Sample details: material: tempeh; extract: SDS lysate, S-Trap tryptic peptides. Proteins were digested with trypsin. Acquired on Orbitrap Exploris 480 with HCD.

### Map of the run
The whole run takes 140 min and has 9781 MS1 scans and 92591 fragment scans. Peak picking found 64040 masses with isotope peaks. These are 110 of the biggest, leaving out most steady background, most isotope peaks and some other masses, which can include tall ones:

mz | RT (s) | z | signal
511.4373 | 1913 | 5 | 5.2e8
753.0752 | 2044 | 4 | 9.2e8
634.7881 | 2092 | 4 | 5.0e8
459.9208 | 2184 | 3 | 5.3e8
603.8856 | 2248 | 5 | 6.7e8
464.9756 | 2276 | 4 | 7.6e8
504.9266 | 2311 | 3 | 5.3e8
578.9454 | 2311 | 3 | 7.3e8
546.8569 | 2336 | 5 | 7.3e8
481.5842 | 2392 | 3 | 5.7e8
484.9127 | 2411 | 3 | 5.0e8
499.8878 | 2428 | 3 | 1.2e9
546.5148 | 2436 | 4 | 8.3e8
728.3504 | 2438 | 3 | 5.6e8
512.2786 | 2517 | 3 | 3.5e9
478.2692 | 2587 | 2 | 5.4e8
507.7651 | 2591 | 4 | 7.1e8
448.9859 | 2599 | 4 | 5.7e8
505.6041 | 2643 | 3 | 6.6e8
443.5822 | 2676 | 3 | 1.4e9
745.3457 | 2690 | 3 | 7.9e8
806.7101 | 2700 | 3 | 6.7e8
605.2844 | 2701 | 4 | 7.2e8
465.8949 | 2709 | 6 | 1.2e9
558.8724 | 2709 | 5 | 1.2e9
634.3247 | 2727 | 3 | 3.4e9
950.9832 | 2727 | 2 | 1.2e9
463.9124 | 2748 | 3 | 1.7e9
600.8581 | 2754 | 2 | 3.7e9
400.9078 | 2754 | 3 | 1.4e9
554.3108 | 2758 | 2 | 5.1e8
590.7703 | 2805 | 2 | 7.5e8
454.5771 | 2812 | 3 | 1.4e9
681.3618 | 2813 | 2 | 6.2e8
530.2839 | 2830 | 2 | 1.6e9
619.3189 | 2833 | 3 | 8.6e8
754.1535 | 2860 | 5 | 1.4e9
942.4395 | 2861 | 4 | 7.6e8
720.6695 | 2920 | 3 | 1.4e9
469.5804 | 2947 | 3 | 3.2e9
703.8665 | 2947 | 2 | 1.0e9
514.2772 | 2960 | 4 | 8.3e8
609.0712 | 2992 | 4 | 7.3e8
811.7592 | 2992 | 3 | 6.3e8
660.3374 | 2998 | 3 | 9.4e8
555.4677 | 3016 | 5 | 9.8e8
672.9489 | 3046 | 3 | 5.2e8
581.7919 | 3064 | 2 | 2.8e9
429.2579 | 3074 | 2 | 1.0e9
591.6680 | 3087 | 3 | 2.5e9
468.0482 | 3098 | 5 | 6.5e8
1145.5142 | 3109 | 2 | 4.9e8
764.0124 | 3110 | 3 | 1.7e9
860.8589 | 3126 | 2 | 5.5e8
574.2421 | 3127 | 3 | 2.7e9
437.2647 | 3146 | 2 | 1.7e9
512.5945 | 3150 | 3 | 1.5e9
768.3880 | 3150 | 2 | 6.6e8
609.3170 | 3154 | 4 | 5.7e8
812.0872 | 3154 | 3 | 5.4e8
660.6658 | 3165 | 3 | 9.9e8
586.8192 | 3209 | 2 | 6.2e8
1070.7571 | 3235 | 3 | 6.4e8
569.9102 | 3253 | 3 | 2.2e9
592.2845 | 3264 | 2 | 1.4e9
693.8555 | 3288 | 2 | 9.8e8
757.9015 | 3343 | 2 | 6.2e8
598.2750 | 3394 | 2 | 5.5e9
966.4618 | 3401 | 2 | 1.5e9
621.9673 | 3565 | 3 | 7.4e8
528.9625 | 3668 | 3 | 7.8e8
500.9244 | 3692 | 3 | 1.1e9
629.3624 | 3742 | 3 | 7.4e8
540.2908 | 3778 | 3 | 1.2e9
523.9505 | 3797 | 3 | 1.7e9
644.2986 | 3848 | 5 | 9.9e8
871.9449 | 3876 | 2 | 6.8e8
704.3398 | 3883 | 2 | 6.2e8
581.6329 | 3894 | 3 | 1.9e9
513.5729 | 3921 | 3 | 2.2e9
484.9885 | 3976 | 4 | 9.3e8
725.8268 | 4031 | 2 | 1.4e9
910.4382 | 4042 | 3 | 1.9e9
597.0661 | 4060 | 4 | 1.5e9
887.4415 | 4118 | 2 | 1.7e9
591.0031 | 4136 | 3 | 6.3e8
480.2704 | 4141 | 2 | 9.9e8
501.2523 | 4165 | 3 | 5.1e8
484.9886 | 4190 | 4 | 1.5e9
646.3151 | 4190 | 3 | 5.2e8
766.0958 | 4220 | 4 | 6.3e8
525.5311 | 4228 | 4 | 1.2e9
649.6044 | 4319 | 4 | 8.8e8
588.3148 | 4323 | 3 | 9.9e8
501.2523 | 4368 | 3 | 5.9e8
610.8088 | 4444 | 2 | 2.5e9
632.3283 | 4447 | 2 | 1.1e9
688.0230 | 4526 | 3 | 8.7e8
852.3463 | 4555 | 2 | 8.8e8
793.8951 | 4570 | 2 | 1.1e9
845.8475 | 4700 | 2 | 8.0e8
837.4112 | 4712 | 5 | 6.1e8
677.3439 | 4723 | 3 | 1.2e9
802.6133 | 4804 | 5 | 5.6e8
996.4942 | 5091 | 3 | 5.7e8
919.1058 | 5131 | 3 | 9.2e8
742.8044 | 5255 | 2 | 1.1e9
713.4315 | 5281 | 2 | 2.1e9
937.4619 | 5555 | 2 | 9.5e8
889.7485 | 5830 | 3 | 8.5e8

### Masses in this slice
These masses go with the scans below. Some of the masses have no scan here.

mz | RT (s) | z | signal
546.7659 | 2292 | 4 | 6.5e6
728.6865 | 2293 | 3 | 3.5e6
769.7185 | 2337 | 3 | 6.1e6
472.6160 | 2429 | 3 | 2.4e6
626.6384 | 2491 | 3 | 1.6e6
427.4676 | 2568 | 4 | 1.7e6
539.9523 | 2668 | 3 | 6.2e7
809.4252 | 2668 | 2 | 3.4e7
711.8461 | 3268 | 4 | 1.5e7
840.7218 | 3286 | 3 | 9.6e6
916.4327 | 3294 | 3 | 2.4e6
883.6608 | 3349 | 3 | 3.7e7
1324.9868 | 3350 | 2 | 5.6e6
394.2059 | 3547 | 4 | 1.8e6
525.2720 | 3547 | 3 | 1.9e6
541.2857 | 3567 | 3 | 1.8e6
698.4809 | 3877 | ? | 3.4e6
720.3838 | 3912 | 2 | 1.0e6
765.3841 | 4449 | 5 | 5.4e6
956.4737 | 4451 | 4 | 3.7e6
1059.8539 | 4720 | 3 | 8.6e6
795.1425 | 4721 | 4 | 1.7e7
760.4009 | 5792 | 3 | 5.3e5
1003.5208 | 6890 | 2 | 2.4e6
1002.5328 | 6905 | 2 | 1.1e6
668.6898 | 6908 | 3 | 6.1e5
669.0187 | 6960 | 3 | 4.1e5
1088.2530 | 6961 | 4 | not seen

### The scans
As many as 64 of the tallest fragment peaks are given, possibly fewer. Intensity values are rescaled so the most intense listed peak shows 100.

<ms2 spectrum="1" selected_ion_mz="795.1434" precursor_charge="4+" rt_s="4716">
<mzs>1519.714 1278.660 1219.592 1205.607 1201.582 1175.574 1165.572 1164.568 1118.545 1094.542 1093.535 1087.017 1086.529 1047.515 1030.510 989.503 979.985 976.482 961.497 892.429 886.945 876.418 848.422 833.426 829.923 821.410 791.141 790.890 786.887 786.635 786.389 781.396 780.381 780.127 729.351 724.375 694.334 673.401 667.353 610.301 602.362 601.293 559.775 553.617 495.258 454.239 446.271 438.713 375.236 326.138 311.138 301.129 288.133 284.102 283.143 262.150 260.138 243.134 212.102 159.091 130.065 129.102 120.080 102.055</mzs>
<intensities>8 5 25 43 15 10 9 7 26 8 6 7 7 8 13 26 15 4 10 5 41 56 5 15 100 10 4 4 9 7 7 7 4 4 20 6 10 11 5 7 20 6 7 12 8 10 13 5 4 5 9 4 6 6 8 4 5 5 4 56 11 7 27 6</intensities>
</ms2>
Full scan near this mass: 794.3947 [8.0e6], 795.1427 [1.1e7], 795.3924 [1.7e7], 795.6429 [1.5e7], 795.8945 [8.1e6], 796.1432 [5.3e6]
Rank 1: RIESEGGFIETWNPNNKPFQC[Carbamidomethyl]AGVALSR - very high
Annotation: 102.055 = Imm-E; 120.080 = Imm-F; 159.091 = Imm-W; 212.102 = int. NP; 243.134 = int. IE; 260.138 = int. TW-CO; 262.150 = y2; 288.133 = int. TW; 301.129 = int. WN; 375.236 = y3; 438.713 = b8(2+); 446.271 = y4; 454.239 = int. PNNK; 495.258 = b9(2+); 553.617 = y15(3+); 559.775 = b10(2+); 601.293 = b11-H2O(2+); 602.362 = y6; 610.301 = b11(2+); 667.353 = y12(2+); 673.401 = y7; 694.334 = b12-H2O(2+); 724.375 = y13(2+); 729.351 = b7; 781.396 = y14(2+); 790.890 = p-NH3(4+); 791.141 = p-NH3(4+) isotope; 821.410 = y15-NH3(2+); 829.923 = y15(2+); 833.426 = y8; 848.422 = a8; 876.418 = b8; 886.945 = y16(2+); 979.985 = y17(2+); 989.503 = b9; 1030.510 = y18(2+); 1118.545 = b10; 1201.582 = b11-H2O; 1205.607 = y11; 1219.592 = b11; 1519.714 = b13

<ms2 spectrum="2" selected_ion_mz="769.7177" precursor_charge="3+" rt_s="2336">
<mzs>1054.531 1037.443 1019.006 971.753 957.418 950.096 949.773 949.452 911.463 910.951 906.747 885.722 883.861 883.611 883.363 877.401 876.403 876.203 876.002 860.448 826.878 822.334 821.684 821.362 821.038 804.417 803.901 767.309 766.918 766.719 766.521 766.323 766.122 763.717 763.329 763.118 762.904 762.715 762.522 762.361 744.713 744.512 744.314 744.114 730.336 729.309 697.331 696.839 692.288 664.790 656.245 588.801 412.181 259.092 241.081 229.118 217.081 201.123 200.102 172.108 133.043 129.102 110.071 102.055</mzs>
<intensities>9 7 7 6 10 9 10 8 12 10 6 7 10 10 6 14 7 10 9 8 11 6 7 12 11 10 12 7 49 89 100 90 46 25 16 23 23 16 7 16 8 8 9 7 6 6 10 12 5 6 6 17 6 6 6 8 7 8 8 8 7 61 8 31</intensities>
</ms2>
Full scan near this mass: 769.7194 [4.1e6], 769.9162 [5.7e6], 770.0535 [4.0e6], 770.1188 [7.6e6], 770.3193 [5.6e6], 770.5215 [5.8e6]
Rank 1: QAASETLNTTTQTAQEKSAQAK - low
Annotation: 102.055 = Imm-E; 129.102 = y1-H2O; 172.108 = a2; 200.102 = b2; 201.123 = y2-NH3; 763.717 = p-H2O(3+); 803.901 = y15(2+); 860.448 = y16(2+); 1019.006 = y19(2+); 1054.531 = y20(2+)

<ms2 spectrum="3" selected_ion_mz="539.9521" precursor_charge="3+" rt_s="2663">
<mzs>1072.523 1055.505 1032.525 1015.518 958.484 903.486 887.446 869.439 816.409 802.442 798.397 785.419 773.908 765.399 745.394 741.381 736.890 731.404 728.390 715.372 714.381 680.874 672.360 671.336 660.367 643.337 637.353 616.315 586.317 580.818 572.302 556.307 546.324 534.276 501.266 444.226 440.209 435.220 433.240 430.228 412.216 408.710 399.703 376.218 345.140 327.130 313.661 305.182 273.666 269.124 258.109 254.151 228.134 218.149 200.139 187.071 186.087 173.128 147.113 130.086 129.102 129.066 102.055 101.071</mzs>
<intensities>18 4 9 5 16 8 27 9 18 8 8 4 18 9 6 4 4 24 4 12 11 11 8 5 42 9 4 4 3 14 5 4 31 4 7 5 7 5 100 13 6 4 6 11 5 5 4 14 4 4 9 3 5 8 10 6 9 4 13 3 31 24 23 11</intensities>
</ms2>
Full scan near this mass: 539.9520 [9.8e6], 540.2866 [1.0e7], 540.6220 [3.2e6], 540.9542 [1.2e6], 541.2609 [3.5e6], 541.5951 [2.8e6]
Rank 1: AGESIKETAANIGASAK - very high
Annotation: 101.071 = a2; 102.055 = Imm-E; 129.066 = b2; 129.102 = y1-H2O; 130.086 = y1-NH3; 147.113 = y1; 186.087 = int. AN; 187.071 = int. GE; 200.139 = y2-H2O; 218.149 = y2; 228.134 = int. NI; 258.109 = b3; 273.666 = y6(2+); 305.182 = y3; 327.130 = b4-H2O; 345.140 = b4; 376.218 = y4; 399.703 = b8-H2O(2+); 408.710 = b8(2+); 430.228 = int. KETA; 433.240 = y5; 435.220 = b9-H2O(2+); 440.209 = b5-H2O; 444.226 = b9(2+); 534.276 = p-NH3(3+); 546.324 = y6; 572.302 = y12-NH3(2+); 580.818 = y12(2+); 586.317 = b6; 637.353 = y13(2+); 643.337 = y7-NH3; 660.367 = y7; 672.360 = y14-NH3(2+); 680.874 = y14(2+); 714.381 = y8-NH3; 731.404 = y8; 736.890 = y15-NH3(2+); 745.394 = y15(2+); 765.399 = y16-NH3(2+); 773.908 = y16(2+); 785.419 = y9-NH3; 798.397 = b8-H2O; 802.442 = y9; 816.409 = b8; 869.439 = b9-H2O; 887.446 = b9; 903.486 = y10; 958.484 = b10; 1032.525 = y11; 1055.505 = b11-NH3; 1072.523 = b11

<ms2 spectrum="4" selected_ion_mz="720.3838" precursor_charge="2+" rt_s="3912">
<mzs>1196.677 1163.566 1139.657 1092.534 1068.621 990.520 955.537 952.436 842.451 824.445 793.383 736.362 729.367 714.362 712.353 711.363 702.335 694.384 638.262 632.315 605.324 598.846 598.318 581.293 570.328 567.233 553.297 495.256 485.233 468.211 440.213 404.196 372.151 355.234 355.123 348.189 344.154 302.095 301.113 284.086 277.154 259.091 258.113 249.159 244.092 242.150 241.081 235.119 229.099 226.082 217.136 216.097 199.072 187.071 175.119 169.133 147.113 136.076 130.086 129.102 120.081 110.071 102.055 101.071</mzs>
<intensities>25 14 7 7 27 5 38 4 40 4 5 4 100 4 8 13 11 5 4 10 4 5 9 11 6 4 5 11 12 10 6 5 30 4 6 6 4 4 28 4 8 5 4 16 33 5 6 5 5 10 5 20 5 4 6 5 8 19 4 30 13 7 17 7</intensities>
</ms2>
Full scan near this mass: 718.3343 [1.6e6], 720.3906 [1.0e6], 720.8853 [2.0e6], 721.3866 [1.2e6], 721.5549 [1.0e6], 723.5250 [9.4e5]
Rank 1: NEGALLLPHFNSK - very high
Annotation: 102.055 = Imm-E; 110.071 = Imm-H; 120.081 = Imm-F; 129.102 = y1-H2O; 130.086 = y1-NH3; 147.113 = y1; 187.071 = int. EG; 216.097 = a2; 226.082 = b2-H2O; 235.119 = int. PH; 242.150 = int. GAL; 244.092 = b2; 284.086 = b3-NH3; 301.113 = b3; 344.154 = a4; 348.189 = y3; 355.123 = b4-NH3; 355.234 = int. GALL; 372.151 = b4; 468.211 = b5-NH3; 485.233 = b5; 495.256 = y4; 570.328 = y10(2+); 581.293 = b6-NH3; 598.318 = b6; 598.846 = y11(2+); 632.315 = y5; 711.363 = y6-H2O; 729.367 = y6; 824.445 = y7-H2O; 842.451 = y7; 955.537 = y8; 1068.621 = y9; 1139.657 = y10; 1196.677 = y11

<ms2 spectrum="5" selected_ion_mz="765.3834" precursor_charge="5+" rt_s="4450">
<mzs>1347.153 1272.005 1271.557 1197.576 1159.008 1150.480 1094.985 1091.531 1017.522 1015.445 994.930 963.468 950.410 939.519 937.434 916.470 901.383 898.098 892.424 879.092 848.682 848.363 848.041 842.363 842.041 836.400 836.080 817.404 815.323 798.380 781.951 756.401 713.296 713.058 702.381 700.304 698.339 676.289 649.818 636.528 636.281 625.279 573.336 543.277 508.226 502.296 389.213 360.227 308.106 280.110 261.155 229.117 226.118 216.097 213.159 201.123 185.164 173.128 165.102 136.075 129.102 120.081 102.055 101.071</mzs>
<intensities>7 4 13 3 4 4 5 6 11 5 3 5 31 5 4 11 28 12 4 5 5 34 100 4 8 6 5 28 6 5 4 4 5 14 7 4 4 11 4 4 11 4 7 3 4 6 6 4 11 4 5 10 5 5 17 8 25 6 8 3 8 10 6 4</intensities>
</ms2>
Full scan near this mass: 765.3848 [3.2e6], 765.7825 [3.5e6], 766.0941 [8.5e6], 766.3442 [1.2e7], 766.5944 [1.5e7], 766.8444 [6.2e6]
Rank 1: LDSQVYGDHTSQITKEHLEPNLEGLTVDEAIQNK isolated at M+1 - high; LDSQVYGDHTSQITKEHLEPN[Deamidated]LEGLTVDEAIQNK - very low
A deamidated peptide is hard to tell from a heavier isotope of the unmodified one.
Annotation under the best match: 101.071 = Imm-Q; 102.055 = Imm-E; 129.102 = y1-H2O; 136.075 = Imm-Y; 201.123 = a2; 229.117 = b2; 261.155 = y2; 389.213 = y3; 502.296 = y4; 508.226 = b9(2+); 543.277 = b5; 573.336 = y5; 702.381 = y6; 798.380 = b21(3+); 817.404 = y7; 836.080 = b22(3+); 879.092 = b23(3+); 898.098 = b24(3+); 916.470 = y8; 1015.445 = b9; 1017.522 = y9; 1091.531 = b19(2+)

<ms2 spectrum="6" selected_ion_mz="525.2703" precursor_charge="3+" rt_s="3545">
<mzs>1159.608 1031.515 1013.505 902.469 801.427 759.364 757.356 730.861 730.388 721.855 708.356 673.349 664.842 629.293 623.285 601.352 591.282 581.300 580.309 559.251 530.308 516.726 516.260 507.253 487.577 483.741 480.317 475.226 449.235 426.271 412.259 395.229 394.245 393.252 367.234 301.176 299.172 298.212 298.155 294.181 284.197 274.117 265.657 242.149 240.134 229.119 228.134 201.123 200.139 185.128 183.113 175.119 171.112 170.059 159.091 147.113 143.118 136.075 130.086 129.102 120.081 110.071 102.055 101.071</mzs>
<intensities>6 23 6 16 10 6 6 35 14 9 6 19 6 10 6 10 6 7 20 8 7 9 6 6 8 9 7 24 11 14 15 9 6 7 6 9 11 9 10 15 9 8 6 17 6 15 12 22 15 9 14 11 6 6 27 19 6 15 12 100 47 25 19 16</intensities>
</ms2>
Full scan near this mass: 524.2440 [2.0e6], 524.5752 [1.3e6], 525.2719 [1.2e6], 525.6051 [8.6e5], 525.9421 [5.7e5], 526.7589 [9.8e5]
Rank 1: IDWKETAEAHVFK - very high
Annotation: 102.055 = Imm-E; 110.071 = Imm-H; 120.081 = Imm-F; 129.102 = y1-H2O; 130.086 = y1-NH3; 147.113 = y1; 159.091 = Imm-W; 201.123 = a2; 229.119 = b2; 265.657 = y4(2+); 294.181 = y2; 301.176 = y5(2+); 393.252 = y3; 449.235 = y11(3+); 487.577 = y12(3+); 507.253 = y9-H2O(2+); 516.260 = y9(2+); 530.308 = y4; 559.251 = int. DWKE; 580.309 = y10(2+); 591.282 = b10(2+); 673.349 = y11(2+); 721.855 = y12-H2O(2+); 730.388 = y6; 730.861 = y12(2+); 801.427 = y7; 902.469 = y8; 1013.505 = y9-H2O; 1031.515 = y9; 1159.608 = y10

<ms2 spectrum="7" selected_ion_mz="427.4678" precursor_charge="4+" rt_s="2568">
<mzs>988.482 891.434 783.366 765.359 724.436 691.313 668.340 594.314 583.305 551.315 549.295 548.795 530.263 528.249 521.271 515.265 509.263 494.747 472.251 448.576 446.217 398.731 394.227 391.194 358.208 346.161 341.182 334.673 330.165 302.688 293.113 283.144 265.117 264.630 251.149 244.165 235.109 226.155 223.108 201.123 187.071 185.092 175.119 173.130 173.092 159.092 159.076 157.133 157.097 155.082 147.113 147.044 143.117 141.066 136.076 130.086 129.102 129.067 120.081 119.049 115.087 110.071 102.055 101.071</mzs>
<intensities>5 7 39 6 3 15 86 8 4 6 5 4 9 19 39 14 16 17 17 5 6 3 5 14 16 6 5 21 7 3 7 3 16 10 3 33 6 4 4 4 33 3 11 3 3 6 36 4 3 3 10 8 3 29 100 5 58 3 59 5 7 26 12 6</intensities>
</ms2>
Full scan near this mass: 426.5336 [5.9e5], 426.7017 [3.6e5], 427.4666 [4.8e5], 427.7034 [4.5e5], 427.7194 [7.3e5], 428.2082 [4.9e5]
Rank 1: YEAGVKAPSIYHSER - very high
Annotation: 102.055 = Imm-E; 110.071 = Imm-H; 136.076 = Imm-Y; 175.119 = y1; 264.630 = y4(2+); 265.117 = a2; 293.113 = b2; 330.165 = y8(3+); 346.161 = y5(2+); 391.194 = y3; 446.217 = y7(2+); 448.576 = y12(3+); 472.251 = y13(3+); 494.747 = y8(2+); 515.265 = y14(3+); 528.249 = y4; 530.263 = y9(2+); 594.314 = y10(2+); 691.313 = y5; 891.434 = y7; 988.482 = y8

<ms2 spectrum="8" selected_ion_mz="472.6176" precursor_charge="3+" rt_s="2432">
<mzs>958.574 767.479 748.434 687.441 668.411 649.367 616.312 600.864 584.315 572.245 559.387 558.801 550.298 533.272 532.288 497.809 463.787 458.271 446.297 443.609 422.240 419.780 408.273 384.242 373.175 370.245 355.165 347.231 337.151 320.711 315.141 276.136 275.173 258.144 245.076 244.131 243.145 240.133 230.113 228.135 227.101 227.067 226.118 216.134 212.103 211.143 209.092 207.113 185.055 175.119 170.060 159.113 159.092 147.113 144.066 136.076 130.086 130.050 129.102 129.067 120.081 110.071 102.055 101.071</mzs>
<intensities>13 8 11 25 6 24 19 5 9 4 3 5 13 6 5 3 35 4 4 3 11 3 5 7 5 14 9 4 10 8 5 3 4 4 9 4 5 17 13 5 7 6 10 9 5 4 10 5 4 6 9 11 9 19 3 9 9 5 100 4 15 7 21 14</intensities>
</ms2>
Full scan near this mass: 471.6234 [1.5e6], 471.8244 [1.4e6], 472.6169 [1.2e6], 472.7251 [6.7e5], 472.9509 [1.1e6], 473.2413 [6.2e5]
Rank 1: SKNKPLVVQFQK - very high
Annotation: 101.071 = Imm-Q; 120.081 = Imm-F; 129.102 = y1-H2O; 130.086 = y1-NH3; 147.113 = y1; 216.134 = b2; 258.144 = y2-NH3; 275.173 = y2; 384.242 = b7(2+); 422.240 = y3; 443.609 = y11(3+); 458.271 = b4; 497.809 = b9(2+); 532.288 = y4-H2O; 533.272 = y4-NH3; 550.298 = y4; 600.864 = y10(2+); 649.367 = y5; 668.411 = b6; 748.434 = y6; 767.479 = b7; 958.574 = y8

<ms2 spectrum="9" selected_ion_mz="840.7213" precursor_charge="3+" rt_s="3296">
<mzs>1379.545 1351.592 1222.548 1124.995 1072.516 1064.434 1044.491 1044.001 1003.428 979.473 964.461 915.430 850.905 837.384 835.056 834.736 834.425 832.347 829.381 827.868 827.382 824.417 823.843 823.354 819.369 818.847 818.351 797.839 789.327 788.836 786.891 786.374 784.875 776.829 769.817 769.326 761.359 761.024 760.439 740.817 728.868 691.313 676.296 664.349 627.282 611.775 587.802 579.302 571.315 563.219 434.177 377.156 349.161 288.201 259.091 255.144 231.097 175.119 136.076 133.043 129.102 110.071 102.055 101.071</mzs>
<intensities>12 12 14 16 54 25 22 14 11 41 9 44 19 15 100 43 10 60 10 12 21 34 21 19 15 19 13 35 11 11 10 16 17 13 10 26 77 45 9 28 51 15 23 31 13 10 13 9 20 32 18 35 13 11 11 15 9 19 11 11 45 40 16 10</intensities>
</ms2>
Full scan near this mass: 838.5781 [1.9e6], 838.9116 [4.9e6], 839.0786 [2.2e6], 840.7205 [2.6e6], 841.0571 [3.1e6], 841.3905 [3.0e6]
Rank 1: none found

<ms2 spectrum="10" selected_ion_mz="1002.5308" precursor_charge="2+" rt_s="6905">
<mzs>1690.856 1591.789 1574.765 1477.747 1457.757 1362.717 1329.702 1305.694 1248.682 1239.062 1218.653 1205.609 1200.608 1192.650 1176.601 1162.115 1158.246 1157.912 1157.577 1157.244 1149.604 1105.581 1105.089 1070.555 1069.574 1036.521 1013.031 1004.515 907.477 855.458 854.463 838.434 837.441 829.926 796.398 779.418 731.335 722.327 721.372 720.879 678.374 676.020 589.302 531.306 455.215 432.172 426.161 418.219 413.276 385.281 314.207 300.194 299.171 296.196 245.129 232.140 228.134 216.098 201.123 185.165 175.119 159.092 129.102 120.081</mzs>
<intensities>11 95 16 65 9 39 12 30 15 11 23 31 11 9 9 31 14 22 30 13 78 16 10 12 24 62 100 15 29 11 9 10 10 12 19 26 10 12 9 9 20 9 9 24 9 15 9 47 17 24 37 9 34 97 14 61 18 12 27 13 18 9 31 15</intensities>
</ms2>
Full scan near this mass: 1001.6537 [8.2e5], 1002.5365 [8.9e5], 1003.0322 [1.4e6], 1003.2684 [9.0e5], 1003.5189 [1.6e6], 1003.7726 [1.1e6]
Rank 1: LSLVNDGGVIEQTFLWGR - very high
Annotation: 120.081 = Imm-F; 159.092 = Imm-W; 175.119 = y1; 201.123 = b2; 232.140 = y2; 296.196 = b3-H2O; 300.194 = int. SLV; 314.207 = b3; 385.281 = a4; 413.276 = b4; 418.219 = y3; 531.306 = y4; 678.374 = y5; 779.418 = y6; 796.398 = y14(2+); 837.441 = b9-H2O; 838.434 = b9-NH3; 855.458 = b9; 907.477 = y7; 1036.521 = y8; 1149.604 = y9; 1248.682 = y10; 1305.694 = y11; 1362.717 = y12; 1477.747 = y13; 1574.765 = y14-NH3; 1591.789 = y14; 1690.856 = y15

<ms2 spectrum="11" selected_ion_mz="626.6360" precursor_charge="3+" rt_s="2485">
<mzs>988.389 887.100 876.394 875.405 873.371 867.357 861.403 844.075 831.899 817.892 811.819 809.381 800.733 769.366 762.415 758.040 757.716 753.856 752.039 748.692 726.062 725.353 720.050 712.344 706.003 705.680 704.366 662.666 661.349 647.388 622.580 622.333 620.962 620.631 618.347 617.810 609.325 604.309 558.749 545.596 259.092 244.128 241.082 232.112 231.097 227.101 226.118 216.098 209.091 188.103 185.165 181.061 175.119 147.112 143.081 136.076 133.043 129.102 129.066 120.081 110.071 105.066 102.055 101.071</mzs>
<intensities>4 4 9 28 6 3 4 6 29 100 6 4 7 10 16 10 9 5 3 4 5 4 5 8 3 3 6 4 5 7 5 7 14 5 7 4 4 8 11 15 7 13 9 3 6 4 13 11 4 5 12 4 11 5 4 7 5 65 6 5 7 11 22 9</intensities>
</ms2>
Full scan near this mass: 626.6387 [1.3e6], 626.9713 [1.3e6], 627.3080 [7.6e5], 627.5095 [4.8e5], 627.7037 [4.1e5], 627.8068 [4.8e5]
Rank 1: KDPNSESRSN[Deamidated]DVYLPR - high
Annotation: 102.055 = Imm-E; 136.076 = Imm-Y; 175.119 = y1; 226.118 = b2-H2O; 227.101 = b2-NH3; 244.128 = b2; 545.596 = y14(3+); 558.749 = b10(2+); 604.309 = y10(2+); 620.631 = p-H2O(3+); 620.962 = p-NH3(3+); 647.388 = y5; 712.344 = y12(2+); 762.415 = y6; 769.366 = y13(2+); 809.381 = y14-NH3(2+); 817.892 = y14(2+); 875.405 = y15(2+)

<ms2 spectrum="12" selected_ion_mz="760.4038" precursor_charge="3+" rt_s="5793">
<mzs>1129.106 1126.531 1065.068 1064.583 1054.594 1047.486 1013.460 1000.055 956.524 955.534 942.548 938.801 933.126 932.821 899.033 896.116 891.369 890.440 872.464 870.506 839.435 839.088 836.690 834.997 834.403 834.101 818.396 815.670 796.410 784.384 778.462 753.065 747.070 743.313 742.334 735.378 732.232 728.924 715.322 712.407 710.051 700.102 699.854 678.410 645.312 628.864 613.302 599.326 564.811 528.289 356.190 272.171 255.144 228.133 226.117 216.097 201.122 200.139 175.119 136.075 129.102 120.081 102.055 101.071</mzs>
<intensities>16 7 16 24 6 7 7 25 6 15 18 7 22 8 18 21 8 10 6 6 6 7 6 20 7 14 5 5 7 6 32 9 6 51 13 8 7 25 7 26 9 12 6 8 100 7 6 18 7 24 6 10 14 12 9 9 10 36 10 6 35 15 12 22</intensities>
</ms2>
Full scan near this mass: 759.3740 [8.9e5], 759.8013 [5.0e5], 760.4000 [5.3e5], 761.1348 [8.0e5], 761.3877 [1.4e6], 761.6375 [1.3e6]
Rank 1: TNVNPSEVGDIVVGSVLAPGAQR - very high
Annotation: 101.071 = Imm-Q; 102.055 = Imm-E; 175.119 = y1; 216.097 = b2; 528.289 = y5; 599.326 = y6; 613.302 = b6; 712.407 = y7; 742.334 = b7; 955.534 = y10; 1013.460 = b10; 1054.594 = y11; 1126.531 = b11

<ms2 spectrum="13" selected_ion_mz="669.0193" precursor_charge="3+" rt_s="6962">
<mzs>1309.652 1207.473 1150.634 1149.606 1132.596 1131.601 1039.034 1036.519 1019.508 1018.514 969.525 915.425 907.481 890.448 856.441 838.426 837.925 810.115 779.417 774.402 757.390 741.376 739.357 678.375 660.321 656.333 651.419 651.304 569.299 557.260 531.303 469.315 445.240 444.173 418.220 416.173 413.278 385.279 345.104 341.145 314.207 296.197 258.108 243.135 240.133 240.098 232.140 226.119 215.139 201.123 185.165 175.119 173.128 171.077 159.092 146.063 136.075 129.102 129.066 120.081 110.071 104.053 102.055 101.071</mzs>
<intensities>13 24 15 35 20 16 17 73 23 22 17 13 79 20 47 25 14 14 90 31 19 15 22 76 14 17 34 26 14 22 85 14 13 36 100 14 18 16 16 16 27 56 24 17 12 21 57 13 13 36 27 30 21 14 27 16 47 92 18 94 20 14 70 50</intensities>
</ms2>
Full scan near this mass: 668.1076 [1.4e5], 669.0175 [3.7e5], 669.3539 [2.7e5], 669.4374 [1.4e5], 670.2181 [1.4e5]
Compared with scan 10, this peptide measures about 0.99 Da heavier. Shared peaks include scan 10's y2, y3, y4, y5, y6, y7, y8 and y9. Moved by the same mass: that scan's b9 to 856.441.
Rank 1: LSLVN[Deamidated]DGGVIEQTFLWGR - high
Annotation: 101.071 = Imm-Q; 102.055 = Imm-E; 120.081 = Imm-F; 159.092 = Imm-W; 173.128 = a2; 175.119 = y1; 201.123 = b2; 215.139 = int. IE-CO; 232.140 = y2; 240.098 = int. EQ-H2O; 243.135 = int. IE; 258.108 = int. EQ; 296.197 = b3-H2O; 314.207 = b3; 345.104 = int. N[Deamidated]DGG; 385.279 = a4; 413.278 = b4; 418.220 = y3; 445.240 = y7-H2O(2+); 531.303 = y4; 678.375 = y5; 739.357 = b8-H2O; 779.417 = y6; 838.426 = b9-H2O; 856.441 = b9; 890.448 = y7-NH3; 907.481 = y7; 969.525 = b10; 1018.514 = y8-H2O; 1019.508 = y8-H2O isotope; 1036.519 = y8; 1131.601 = y9-H2O; 1132.596 = y9-H2O isotope; 1149.606 = y9; 1309.652 = b13-H2O

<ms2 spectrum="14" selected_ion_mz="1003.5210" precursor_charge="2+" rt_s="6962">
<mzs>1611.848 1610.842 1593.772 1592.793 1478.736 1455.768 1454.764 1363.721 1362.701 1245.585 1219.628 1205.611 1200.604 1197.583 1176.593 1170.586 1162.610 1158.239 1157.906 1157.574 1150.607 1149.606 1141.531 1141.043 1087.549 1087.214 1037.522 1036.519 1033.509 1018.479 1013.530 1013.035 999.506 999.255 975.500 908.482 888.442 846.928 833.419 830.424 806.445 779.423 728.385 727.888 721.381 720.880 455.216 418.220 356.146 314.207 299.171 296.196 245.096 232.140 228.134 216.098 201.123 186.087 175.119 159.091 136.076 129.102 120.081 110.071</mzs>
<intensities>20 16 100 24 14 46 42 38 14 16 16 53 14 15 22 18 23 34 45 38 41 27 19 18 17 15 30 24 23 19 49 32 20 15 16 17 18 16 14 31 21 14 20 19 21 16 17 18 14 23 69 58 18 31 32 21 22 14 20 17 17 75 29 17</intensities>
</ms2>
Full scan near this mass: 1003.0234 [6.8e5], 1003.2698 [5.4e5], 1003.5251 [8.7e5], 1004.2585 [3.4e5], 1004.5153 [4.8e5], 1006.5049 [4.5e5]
Rank 1: LSLVNDGGVIEQ[Deamidated]TFLWGR isolated at M+1 - low; LSLVN[Deamidated]DGGVIEQ[Deamidated]TFLWGR - low
A deamidated peptide is hard to tell from a heavier isotope of the unmodified one.
Annotation under the best match: 120.081 = Imm-F; 159.091 = Imm-W; 175.119 = y1; 201.123 = b2; 232.140 = y2; 296.196 = b3-H2O; 314.207 = b3; 418.220 = y3; 779.423 = y6; 1037.522 = y8; 1150.607 = y9; 1363.721 = y12; 1478.736 = y13; 1592.793 = y14

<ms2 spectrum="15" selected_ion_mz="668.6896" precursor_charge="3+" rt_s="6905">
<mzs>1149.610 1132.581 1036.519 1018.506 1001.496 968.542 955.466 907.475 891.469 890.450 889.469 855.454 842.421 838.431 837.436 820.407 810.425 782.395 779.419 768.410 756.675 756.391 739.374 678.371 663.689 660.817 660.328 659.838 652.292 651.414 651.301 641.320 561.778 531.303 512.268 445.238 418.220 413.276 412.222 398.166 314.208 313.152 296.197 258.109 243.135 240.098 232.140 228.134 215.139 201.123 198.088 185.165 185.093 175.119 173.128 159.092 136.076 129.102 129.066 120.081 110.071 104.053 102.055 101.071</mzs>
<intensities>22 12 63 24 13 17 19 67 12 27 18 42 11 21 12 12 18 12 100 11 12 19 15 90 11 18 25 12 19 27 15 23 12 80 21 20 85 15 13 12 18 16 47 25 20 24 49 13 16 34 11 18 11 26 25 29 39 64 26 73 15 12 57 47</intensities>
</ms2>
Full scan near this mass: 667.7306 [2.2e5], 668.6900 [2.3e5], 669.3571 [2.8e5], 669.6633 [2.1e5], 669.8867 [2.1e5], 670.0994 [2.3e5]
The same neutral mass as scan 10, at another charge and at about the same time. The peaks in common include that scan's y2, y3, y4, y5, y6, y7, y8 and y9.
Rank 1: LSLVNDGGVIEQTFLWGR - very high
Annotation: 101.071 = Imm-Q; 102.055 = Imm-E; 120.081 = Imm-F; 159.092 = Imm-W; 173.128 = a2; 175.119 = y1; 201.123 = b2; 215.139 = int. IE-CO; 232.140 = y2; 240.098 = int. EQ-H2O; 243.135 = int. IE; 258.109 = int. EQ; 296.197 = b3-H2O; 314.208 = b3; 413.276 = b4; 418.220 = y3; 445.238 = y7-H2O(2+); 531.303 = y4; 678.371 = y5; 739.374 = y13(2+); 756.391 = b8; 779.419 = y6; 837.436 = b9-H2O; 838.431 = b9-NH3; 855.454 = b9; 889.469 = y7-H2O; 890.450 = y7-NH3; 907.475 = y7; 968.542 = b10; 1018.506 = y8-H2O; 1036.519 = y8; 1132.581 = y9-NH3; 1149.610 = y9

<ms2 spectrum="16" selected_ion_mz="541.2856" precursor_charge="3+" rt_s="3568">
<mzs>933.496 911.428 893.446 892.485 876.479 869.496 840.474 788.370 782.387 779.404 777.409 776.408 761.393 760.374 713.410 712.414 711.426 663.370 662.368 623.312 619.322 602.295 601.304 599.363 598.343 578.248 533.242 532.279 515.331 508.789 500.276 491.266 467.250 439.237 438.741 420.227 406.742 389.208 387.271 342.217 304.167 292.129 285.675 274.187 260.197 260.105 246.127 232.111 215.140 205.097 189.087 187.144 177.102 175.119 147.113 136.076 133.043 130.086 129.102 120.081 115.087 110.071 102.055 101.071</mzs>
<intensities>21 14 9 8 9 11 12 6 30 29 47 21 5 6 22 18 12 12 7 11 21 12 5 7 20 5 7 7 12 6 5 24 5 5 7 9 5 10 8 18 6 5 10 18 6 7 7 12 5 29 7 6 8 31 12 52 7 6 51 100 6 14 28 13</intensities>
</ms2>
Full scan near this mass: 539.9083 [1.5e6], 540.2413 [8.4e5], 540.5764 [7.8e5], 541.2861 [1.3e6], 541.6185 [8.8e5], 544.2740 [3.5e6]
Rank 1: C[Carbamidomethyl]VKPLLEYQAC[Carbamidomethyl]IK - very high
Annotation: 101.071 = Imm-Q; 102.055 = Imm-E; 129.102 = y1-H2O; 130.086 = y1-NH3; 133.043 = a1; 136.076 = Imm-Y; 147.113 = y1; 232.111 = a2; 260.105 = b2; 260.197 = y2; 420.227 = y3; 491.266 = y4; 598.343 = b5; 602.295 = y5-NH3; 619.322 = y5; 711.426 = b6; 782.387 = y6; 911.428 = y7

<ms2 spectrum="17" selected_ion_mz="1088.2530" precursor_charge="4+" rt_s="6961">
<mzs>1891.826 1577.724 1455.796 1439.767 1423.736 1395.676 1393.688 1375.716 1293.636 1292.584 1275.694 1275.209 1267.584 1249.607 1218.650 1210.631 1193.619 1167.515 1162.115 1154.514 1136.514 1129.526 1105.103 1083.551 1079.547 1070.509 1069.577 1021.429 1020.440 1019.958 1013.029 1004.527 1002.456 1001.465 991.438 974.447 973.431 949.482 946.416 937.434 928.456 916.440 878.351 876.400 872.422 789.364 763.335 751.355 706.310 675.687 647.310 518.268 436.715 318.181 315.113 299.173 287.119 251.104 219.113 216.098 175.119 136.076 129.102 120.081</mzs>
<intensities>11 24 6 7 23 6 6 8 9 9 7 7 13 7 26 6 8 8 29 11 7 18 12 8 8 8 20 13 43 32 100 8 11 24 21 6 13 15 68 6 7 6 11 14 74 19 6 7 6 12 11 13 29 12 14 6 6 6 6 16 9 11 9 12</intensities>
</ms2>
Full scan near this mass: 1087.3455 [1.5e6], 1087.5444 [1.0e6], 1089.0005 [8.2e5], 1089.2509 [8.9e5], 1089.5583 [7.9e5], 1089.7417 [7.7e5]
Rank 1: SYTNGPQEIYIQQGNGIFGMIFPGC[Carbamidomethyl]PSTYQEPQESQQR - high
Annotation: 120.081 = Imm-F; 136.076 = Imm-Y; 175.119 = y1; 251.104 = b2; 315.113 = int. PGC[Carbamidomethyl]; 318.181 = int. GIF; 436.715 = y7(2+); 518.268 = y4; 647.310 = y5; 789.364 = y13(2+); 872.422 = y7; 946.416 = y16(2+); 973.431 = b9-NH3; 1001.465 = y8; 1019.958 = y17(2+); 1129.526 = y9; 1292.584 = y10; 1577.724 = y13; 1891.826 = y16

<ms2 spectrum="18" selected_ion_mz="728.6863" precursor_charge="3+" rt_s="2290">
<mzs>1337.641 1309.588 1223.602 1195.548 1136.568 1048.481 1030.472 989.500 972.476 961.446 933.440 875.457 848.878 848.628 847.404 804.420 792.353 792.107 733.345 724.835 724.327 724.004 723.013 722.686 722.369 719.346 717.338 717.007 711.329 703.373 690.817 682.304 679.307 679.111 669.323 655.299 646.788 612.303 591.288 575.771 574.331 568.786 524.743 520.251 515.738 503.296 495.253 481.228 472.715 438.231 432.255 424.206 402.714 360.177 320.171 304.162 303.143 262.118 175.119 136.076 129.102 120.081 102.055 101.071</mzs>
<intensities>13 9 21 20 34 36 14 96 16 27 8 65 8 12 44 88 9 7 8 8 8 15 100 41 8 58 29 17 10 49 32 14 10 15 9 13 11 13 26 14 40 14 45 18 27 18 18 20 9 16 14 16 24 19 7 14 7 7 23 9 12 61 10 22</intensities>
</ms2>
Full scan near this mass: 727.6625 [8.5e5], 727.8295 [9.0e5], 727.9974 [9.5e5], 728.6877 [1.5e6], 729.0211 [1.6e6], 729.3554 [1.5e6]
Rank 1: YRAEAQQNSFNATEAAKER - very high
Annotation: 101.071 = Imm-Q; 102.055 = Imm-E; 120.081 = Imm-F; 136.076 = Imm-Y; 175.119 = y1; 262.118 = int. FN; 303.143 = b2-NH3; 304.162 = y2; 320.171 = b2; 360.177 = b6(2+); 402.714 = y7(2+); 424.206 = b7(2+); 432.255 = y3; 438.231 = y8(2+); 472.715 = b8-NH3(2+); 481.228 = b8(2+); 495.253 = y9(2+); 503.296 = y4; 515.738 = b9-H2O(2+); 520.251 = b4; 524.743 = b9(2+); 568.786 = y10(2+); 574.331 = y5; 591.288 = b5; 612.303 = y11(2+); 646.788 = b11-NH3(2+); 655.299 = b11(2+); 669.323 = y12(2+); 682.304 = b12-NH3(2+); 690.817 = b12(2+); 703.373 = y6; 719.346 = b6; 722.686 = p-H2O(3+); 723.013 = p-NH3(3+); 724.835 = y13-NH3(2+); 804.420 = y7; 847.404 = b7; 875.457 = y8; 961.446 = b8; 972.476 = y9-NH3; 989.500 = y9; 1030.472 = b9-H2O; 1048.481 = b9; 1136.568 = y10; 1195.548 = b10; 1223.602 = y11; 1309.588 = b11; 1337.641 = y12

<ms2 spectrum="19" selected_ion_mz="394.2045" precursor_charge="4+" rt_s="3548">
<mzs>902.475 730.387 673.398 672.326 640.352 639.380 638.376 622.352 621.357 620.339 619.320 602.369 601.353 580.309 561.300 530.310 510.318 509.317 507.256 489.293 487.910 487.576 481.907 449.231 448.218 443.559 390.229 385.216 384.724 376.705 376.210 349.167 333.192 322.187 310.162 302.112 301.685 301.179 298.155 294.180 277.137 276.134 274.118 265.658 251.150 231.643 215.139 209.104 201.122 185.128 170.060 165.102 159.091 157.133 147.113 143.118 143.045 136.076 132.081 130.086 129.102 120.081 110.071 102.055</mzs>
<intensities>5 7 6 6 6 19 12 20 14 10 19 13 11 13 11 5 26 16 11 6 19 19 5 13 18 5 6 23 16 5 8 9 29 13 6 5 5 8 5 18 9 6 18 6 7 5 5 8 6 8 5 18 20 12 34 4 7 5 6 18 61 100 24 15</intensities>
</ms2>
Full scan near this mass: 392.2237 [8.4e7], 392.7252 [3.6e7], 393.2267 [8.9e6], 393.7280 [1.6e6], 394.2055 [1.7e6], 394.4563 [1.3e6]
The same neutral mass as scan 6, in a different charge state and at about the same time. The peaks in common include that scan's y4, y4(2+), y5(2+), y6, y8, y10(2+), y11(3+) and y12(3+).
Rank 1: IDWKETAEAHVFK - very high
Annotation: 102.055 = Imm-E; 110.071 = Imm-H; 120.081 = Imm-F; 129.102 = y1-H2O; 130.086 = y1-NH3; 147.113 = y1; 159.091 = Imm-W; 201.122 = y5(3+); 265.658 = y4(2+); 294.180 = y2; 301.179 = y5(2+); 449.231 = y11(3+); 487.576 = y12(3+); 487.910 = y12(3+) isotope; 507.256 = y9-H2O(2+); 530.310 = y4; 580.309 = y10(2+); 601.353 = y5; 672.326 = b5; 730.387 = y6; 902.475 = y8

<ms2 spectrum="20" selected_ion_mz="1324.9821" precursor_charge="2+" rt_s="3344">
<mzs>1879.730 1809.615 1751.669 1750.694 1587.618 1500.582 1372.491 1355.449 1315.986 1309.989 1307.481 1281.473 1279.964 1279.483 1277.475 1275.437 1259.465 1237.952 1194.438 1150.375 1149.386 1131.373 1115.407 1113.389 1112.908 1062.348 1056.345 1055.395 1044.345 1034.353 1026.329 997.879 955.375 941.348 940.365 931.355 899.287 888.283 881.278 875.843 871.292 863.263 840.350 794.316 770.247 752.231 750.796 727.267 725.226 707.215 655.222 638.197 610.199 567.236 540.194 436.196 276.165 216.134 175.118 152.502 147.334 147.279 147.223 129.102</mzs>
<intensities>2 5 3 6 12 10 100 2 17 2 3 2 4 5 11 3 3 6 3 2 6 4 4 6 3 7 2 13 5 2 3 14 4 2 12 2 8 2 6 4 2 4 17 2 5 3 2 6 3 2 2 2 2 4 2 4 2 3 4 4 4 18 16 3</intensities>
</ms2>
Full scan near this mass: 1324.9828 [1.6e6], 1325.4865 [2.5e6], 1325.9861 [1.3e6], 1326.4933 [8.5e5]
Rank 1: SSSYDDDEYSKPC[Carbamidomethyl]C[Carbamidomethyl]DLC[Carbamidomethyl]MC[Carbamidomethyl]TR - very high
Annotation: 175.118 = y1; 216.134 = int. SK; 276.165 = y2; 436.196 = y3; 540.194 = b5; 567.236 = y4; 655.222 = b6; 727.267 = y5; 750.796 = y11(2+); 752.231 = b7-H2O; 770.247 = b7; 794.316 = y12(2+); 840.350 = y6; 871.292 = a8; 875.843 = y13(2+); 881.278 = b8-H2O; 899.287 = b8; 931.355 = y14-H2O(2+); 940.365 = y14(2+); 955.375 = y7; 997.879 = y15(2+); 1034.353 = a9; 1044.345 = b9-H2O; 1055.395 = y16(2+); 1062.348 = b9; 1112.908 = y17(2+); 1115.407 = y8; 1131.373 = b10-H2O; 1149.386 = b10; 1194.438 = y18(2+); 1259.465 = b11-H2O; 1275.437 = y9; 1277.475 = b11; 1281.473 = y20(2+); 1315.986 = p-H2O(2+); 1355.449 = y10-NH3; 1372.491 = y10; 1500.582 = y11; 1587.618 = y12; 1750.694 = y13; 1809.615 = b15; 1879.730 = y14

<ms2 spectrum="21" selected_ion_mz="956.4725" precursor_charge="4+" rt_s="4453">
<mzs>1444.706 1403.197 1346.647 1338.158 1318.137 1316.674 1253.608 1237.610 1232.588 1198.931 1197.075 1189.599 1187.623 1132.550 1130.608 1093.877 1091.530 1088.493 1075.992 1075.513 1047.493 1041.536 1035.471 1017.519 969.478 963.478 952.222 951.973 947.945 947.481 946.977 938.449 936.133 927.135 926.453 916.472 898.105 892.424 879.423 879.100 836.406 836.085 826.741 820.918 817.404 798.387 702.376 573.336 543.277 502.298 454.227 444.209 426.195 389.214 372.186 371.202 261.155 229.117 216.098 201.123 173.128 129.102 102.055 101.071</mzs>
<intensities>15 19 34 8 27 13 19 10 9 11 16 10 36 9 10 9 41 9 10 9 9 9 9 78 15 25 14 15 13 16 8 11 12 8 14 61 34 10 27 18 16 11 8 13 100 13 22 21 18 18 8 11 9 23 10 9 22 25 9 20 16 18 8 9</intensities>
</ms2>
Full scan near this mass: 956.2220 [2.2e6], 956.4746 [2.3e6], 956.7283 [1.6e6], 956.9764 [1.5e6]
Rank 1: LDSQVYGDHTSQITKEHLEPNLEGLTVDEAIQNK isolated at M+1 - very high
Annotation: 101.071 = Imm-Q; 102.055 = Imm-E; 129.102 = y1-H2O; 201.123 = a2; 216.098 = int. SQ; 229.117 = b2; 261.155 = y2; 371.202 = y3-H2O; 372.186 = y3-NH3; 389.214 = y3; 426.195 = b4-H2O; 444.209 = b4; 454.227 = int. LEPN; 502.298 = y4; 543.277 = b5; 573.336 = y5; 702.376 = y6; 798.387 = b21(3+); 817.404 = y7; 820.918 = y15(2+); 836.085 = b22(3+); 879.100 = b23(3+); 898.105 = b24(3+); 916.472 = y8; 951.973 = p-NH3(4+); 952.222 = p-NH3(4+) isotope; 969.478 = b26(3+); 1017.519 = y9; 1091.530 = b19(2+); 1093.877 = y29(3+); 1130.608 = y10; 1187.623 = y11; 1189.599 = y21(2+); 1197.075 = b21(2+); 1253.608 = b22(2+); 1316.674 = y12; 1318.137 = b23(2+); 1346.647 = b24(2+); 1403.197 = b25(2+); 1444.706 = b26-H2O(2+)

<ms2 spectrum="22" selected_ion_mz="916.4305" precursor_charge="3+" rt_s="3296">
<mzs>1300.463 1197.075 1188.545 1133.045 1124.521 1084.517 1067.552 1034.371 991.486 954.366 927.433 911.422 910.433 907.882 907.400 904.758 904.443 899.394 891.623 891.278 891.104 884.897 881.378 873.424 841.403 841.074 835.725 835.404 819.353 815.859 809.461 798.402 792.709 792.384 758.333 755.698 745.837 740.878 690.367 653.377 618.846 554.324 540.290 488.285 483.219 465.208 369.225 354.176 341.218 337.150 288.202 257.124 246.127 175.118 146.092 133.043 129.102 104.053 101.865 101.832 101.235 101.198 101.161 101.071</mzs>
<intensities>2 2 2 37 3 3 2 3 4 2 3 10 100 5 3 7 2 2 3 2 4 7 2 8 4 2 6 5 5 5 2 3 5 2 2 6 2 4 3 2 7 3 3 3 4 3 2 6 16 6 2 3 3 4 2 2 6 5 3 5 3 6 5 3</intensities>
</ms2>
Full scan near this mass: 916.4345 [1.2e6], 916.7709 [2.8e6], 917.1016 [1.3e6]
Rank 1: EPQQPGEKEEDEDEQPRPIPFPR - high
Annotation: 101.071 = Imm-Q; 175.118 = y1; 257.124 = int. QQ; 337.150 = b3-H2O; 354.176 = int. PQQ; 465.208 = b4-H2O; 483.219 = b4; 554.324 = y9(2+); 618.846 = y10(2+); 740.878 = y12(2+); 798.402 = y13(2+); 841.074 = y21(3+); 841.403 = y21(3+) isotope; 873.424 = y22(3+); 910.433 = p-H2O(3+); 927.433 = y15(2+); 991.486 = y16(2+); 1084.517 = y18(2+); 1124.521 = y19-NH3(2+); 1133.045 = y19(2+); 1188.545 = y20-NH3(2+); 1197.075 = y20(2+)

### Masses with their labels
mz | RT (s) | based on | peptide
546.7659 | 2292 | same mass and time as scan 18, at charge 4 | YRAEAQQNSFNATEAAKER
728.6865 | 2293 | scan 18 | YRAEAQQNSFNATEAAKER
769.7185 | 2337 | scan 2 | QAASETLNTTTQTAQEKSAQAK (uncertain)
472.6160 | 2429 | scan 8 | SKNKPLVVQFQK
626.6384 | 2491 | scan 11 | KDPNSESRSN[Deamidated]DVYLPR
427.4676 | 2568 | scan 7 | YEAGVKAPSIYHSER
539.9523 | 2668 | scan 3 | AGESIKETAANIGASAK
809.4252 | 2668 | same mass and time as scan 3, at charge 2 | AGESIKETAANIGASAK
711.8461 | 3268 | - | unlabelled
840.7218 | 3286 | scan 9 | unlabelled
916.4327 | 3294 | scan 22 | EPQQPGEKEEDEDEQPRPIPFPR
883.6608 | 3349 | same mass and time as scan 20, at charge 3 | SSSYDDDEYSKPC[Carbamidomethyl]C[Carbamidomethyl]DLC[Carbamidomethyl]MC[Carbamidomethyl]TR
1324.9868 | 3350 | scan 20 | SSSYDDDEYSKPC[Carbamidomethyl]C[Carbamidomethyl]DLC[Carbamidomethyl]MC[Carbamidomethyl]TR
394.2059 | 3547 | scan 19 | IDWKETAEAHVFK
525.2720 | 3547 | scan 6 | IDWKETAEAHVFK
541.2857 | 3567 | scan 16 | C[Carbamidomethyl]VKPLLEYQAC[Carbamidomethyl]IK
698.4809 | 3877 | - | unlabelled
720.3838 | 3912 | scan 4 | NEGALLLPHFNSK
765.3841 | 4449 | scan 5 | LDSQVYGDHTSQITKEHLEPNLEGLTVDEAIQNK isolated at M+1
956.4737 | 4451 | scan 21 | LDSQVYGDHTSQITKEHLEPNLEGLTVDEAIQNK isolated at M+1
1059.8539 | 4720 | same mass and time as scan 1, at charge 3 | RIESEGGFIETWNPNNKPFQC[Carbamidomethyl]AGVALSR
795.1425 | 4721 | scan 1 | RIESEGGFIETWNPNNKPFQC[Carbamidomethyl]AGVALSR
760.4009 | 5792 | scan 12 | TNVNPSEVGDIVVGSVLAPGAQR
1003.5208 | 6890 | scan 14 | LSLVNDGGVIEQ[Deamidated]TFLWGR isolated at M+1 (uncertain)
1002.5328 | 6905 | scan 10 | LSLVNDGGVIEQTFLWGR
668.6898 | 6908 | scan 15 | LSLVNDGGVIEQTFLWGR
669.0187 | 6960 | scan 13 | LSLVN[Deamidated]DGGVIEQTFLWGR
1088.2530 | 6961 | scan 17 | SYTNGPQEIYIQQGNGIFGMIFPGC[Carbamidomethyl]PSTYQEPQESQQR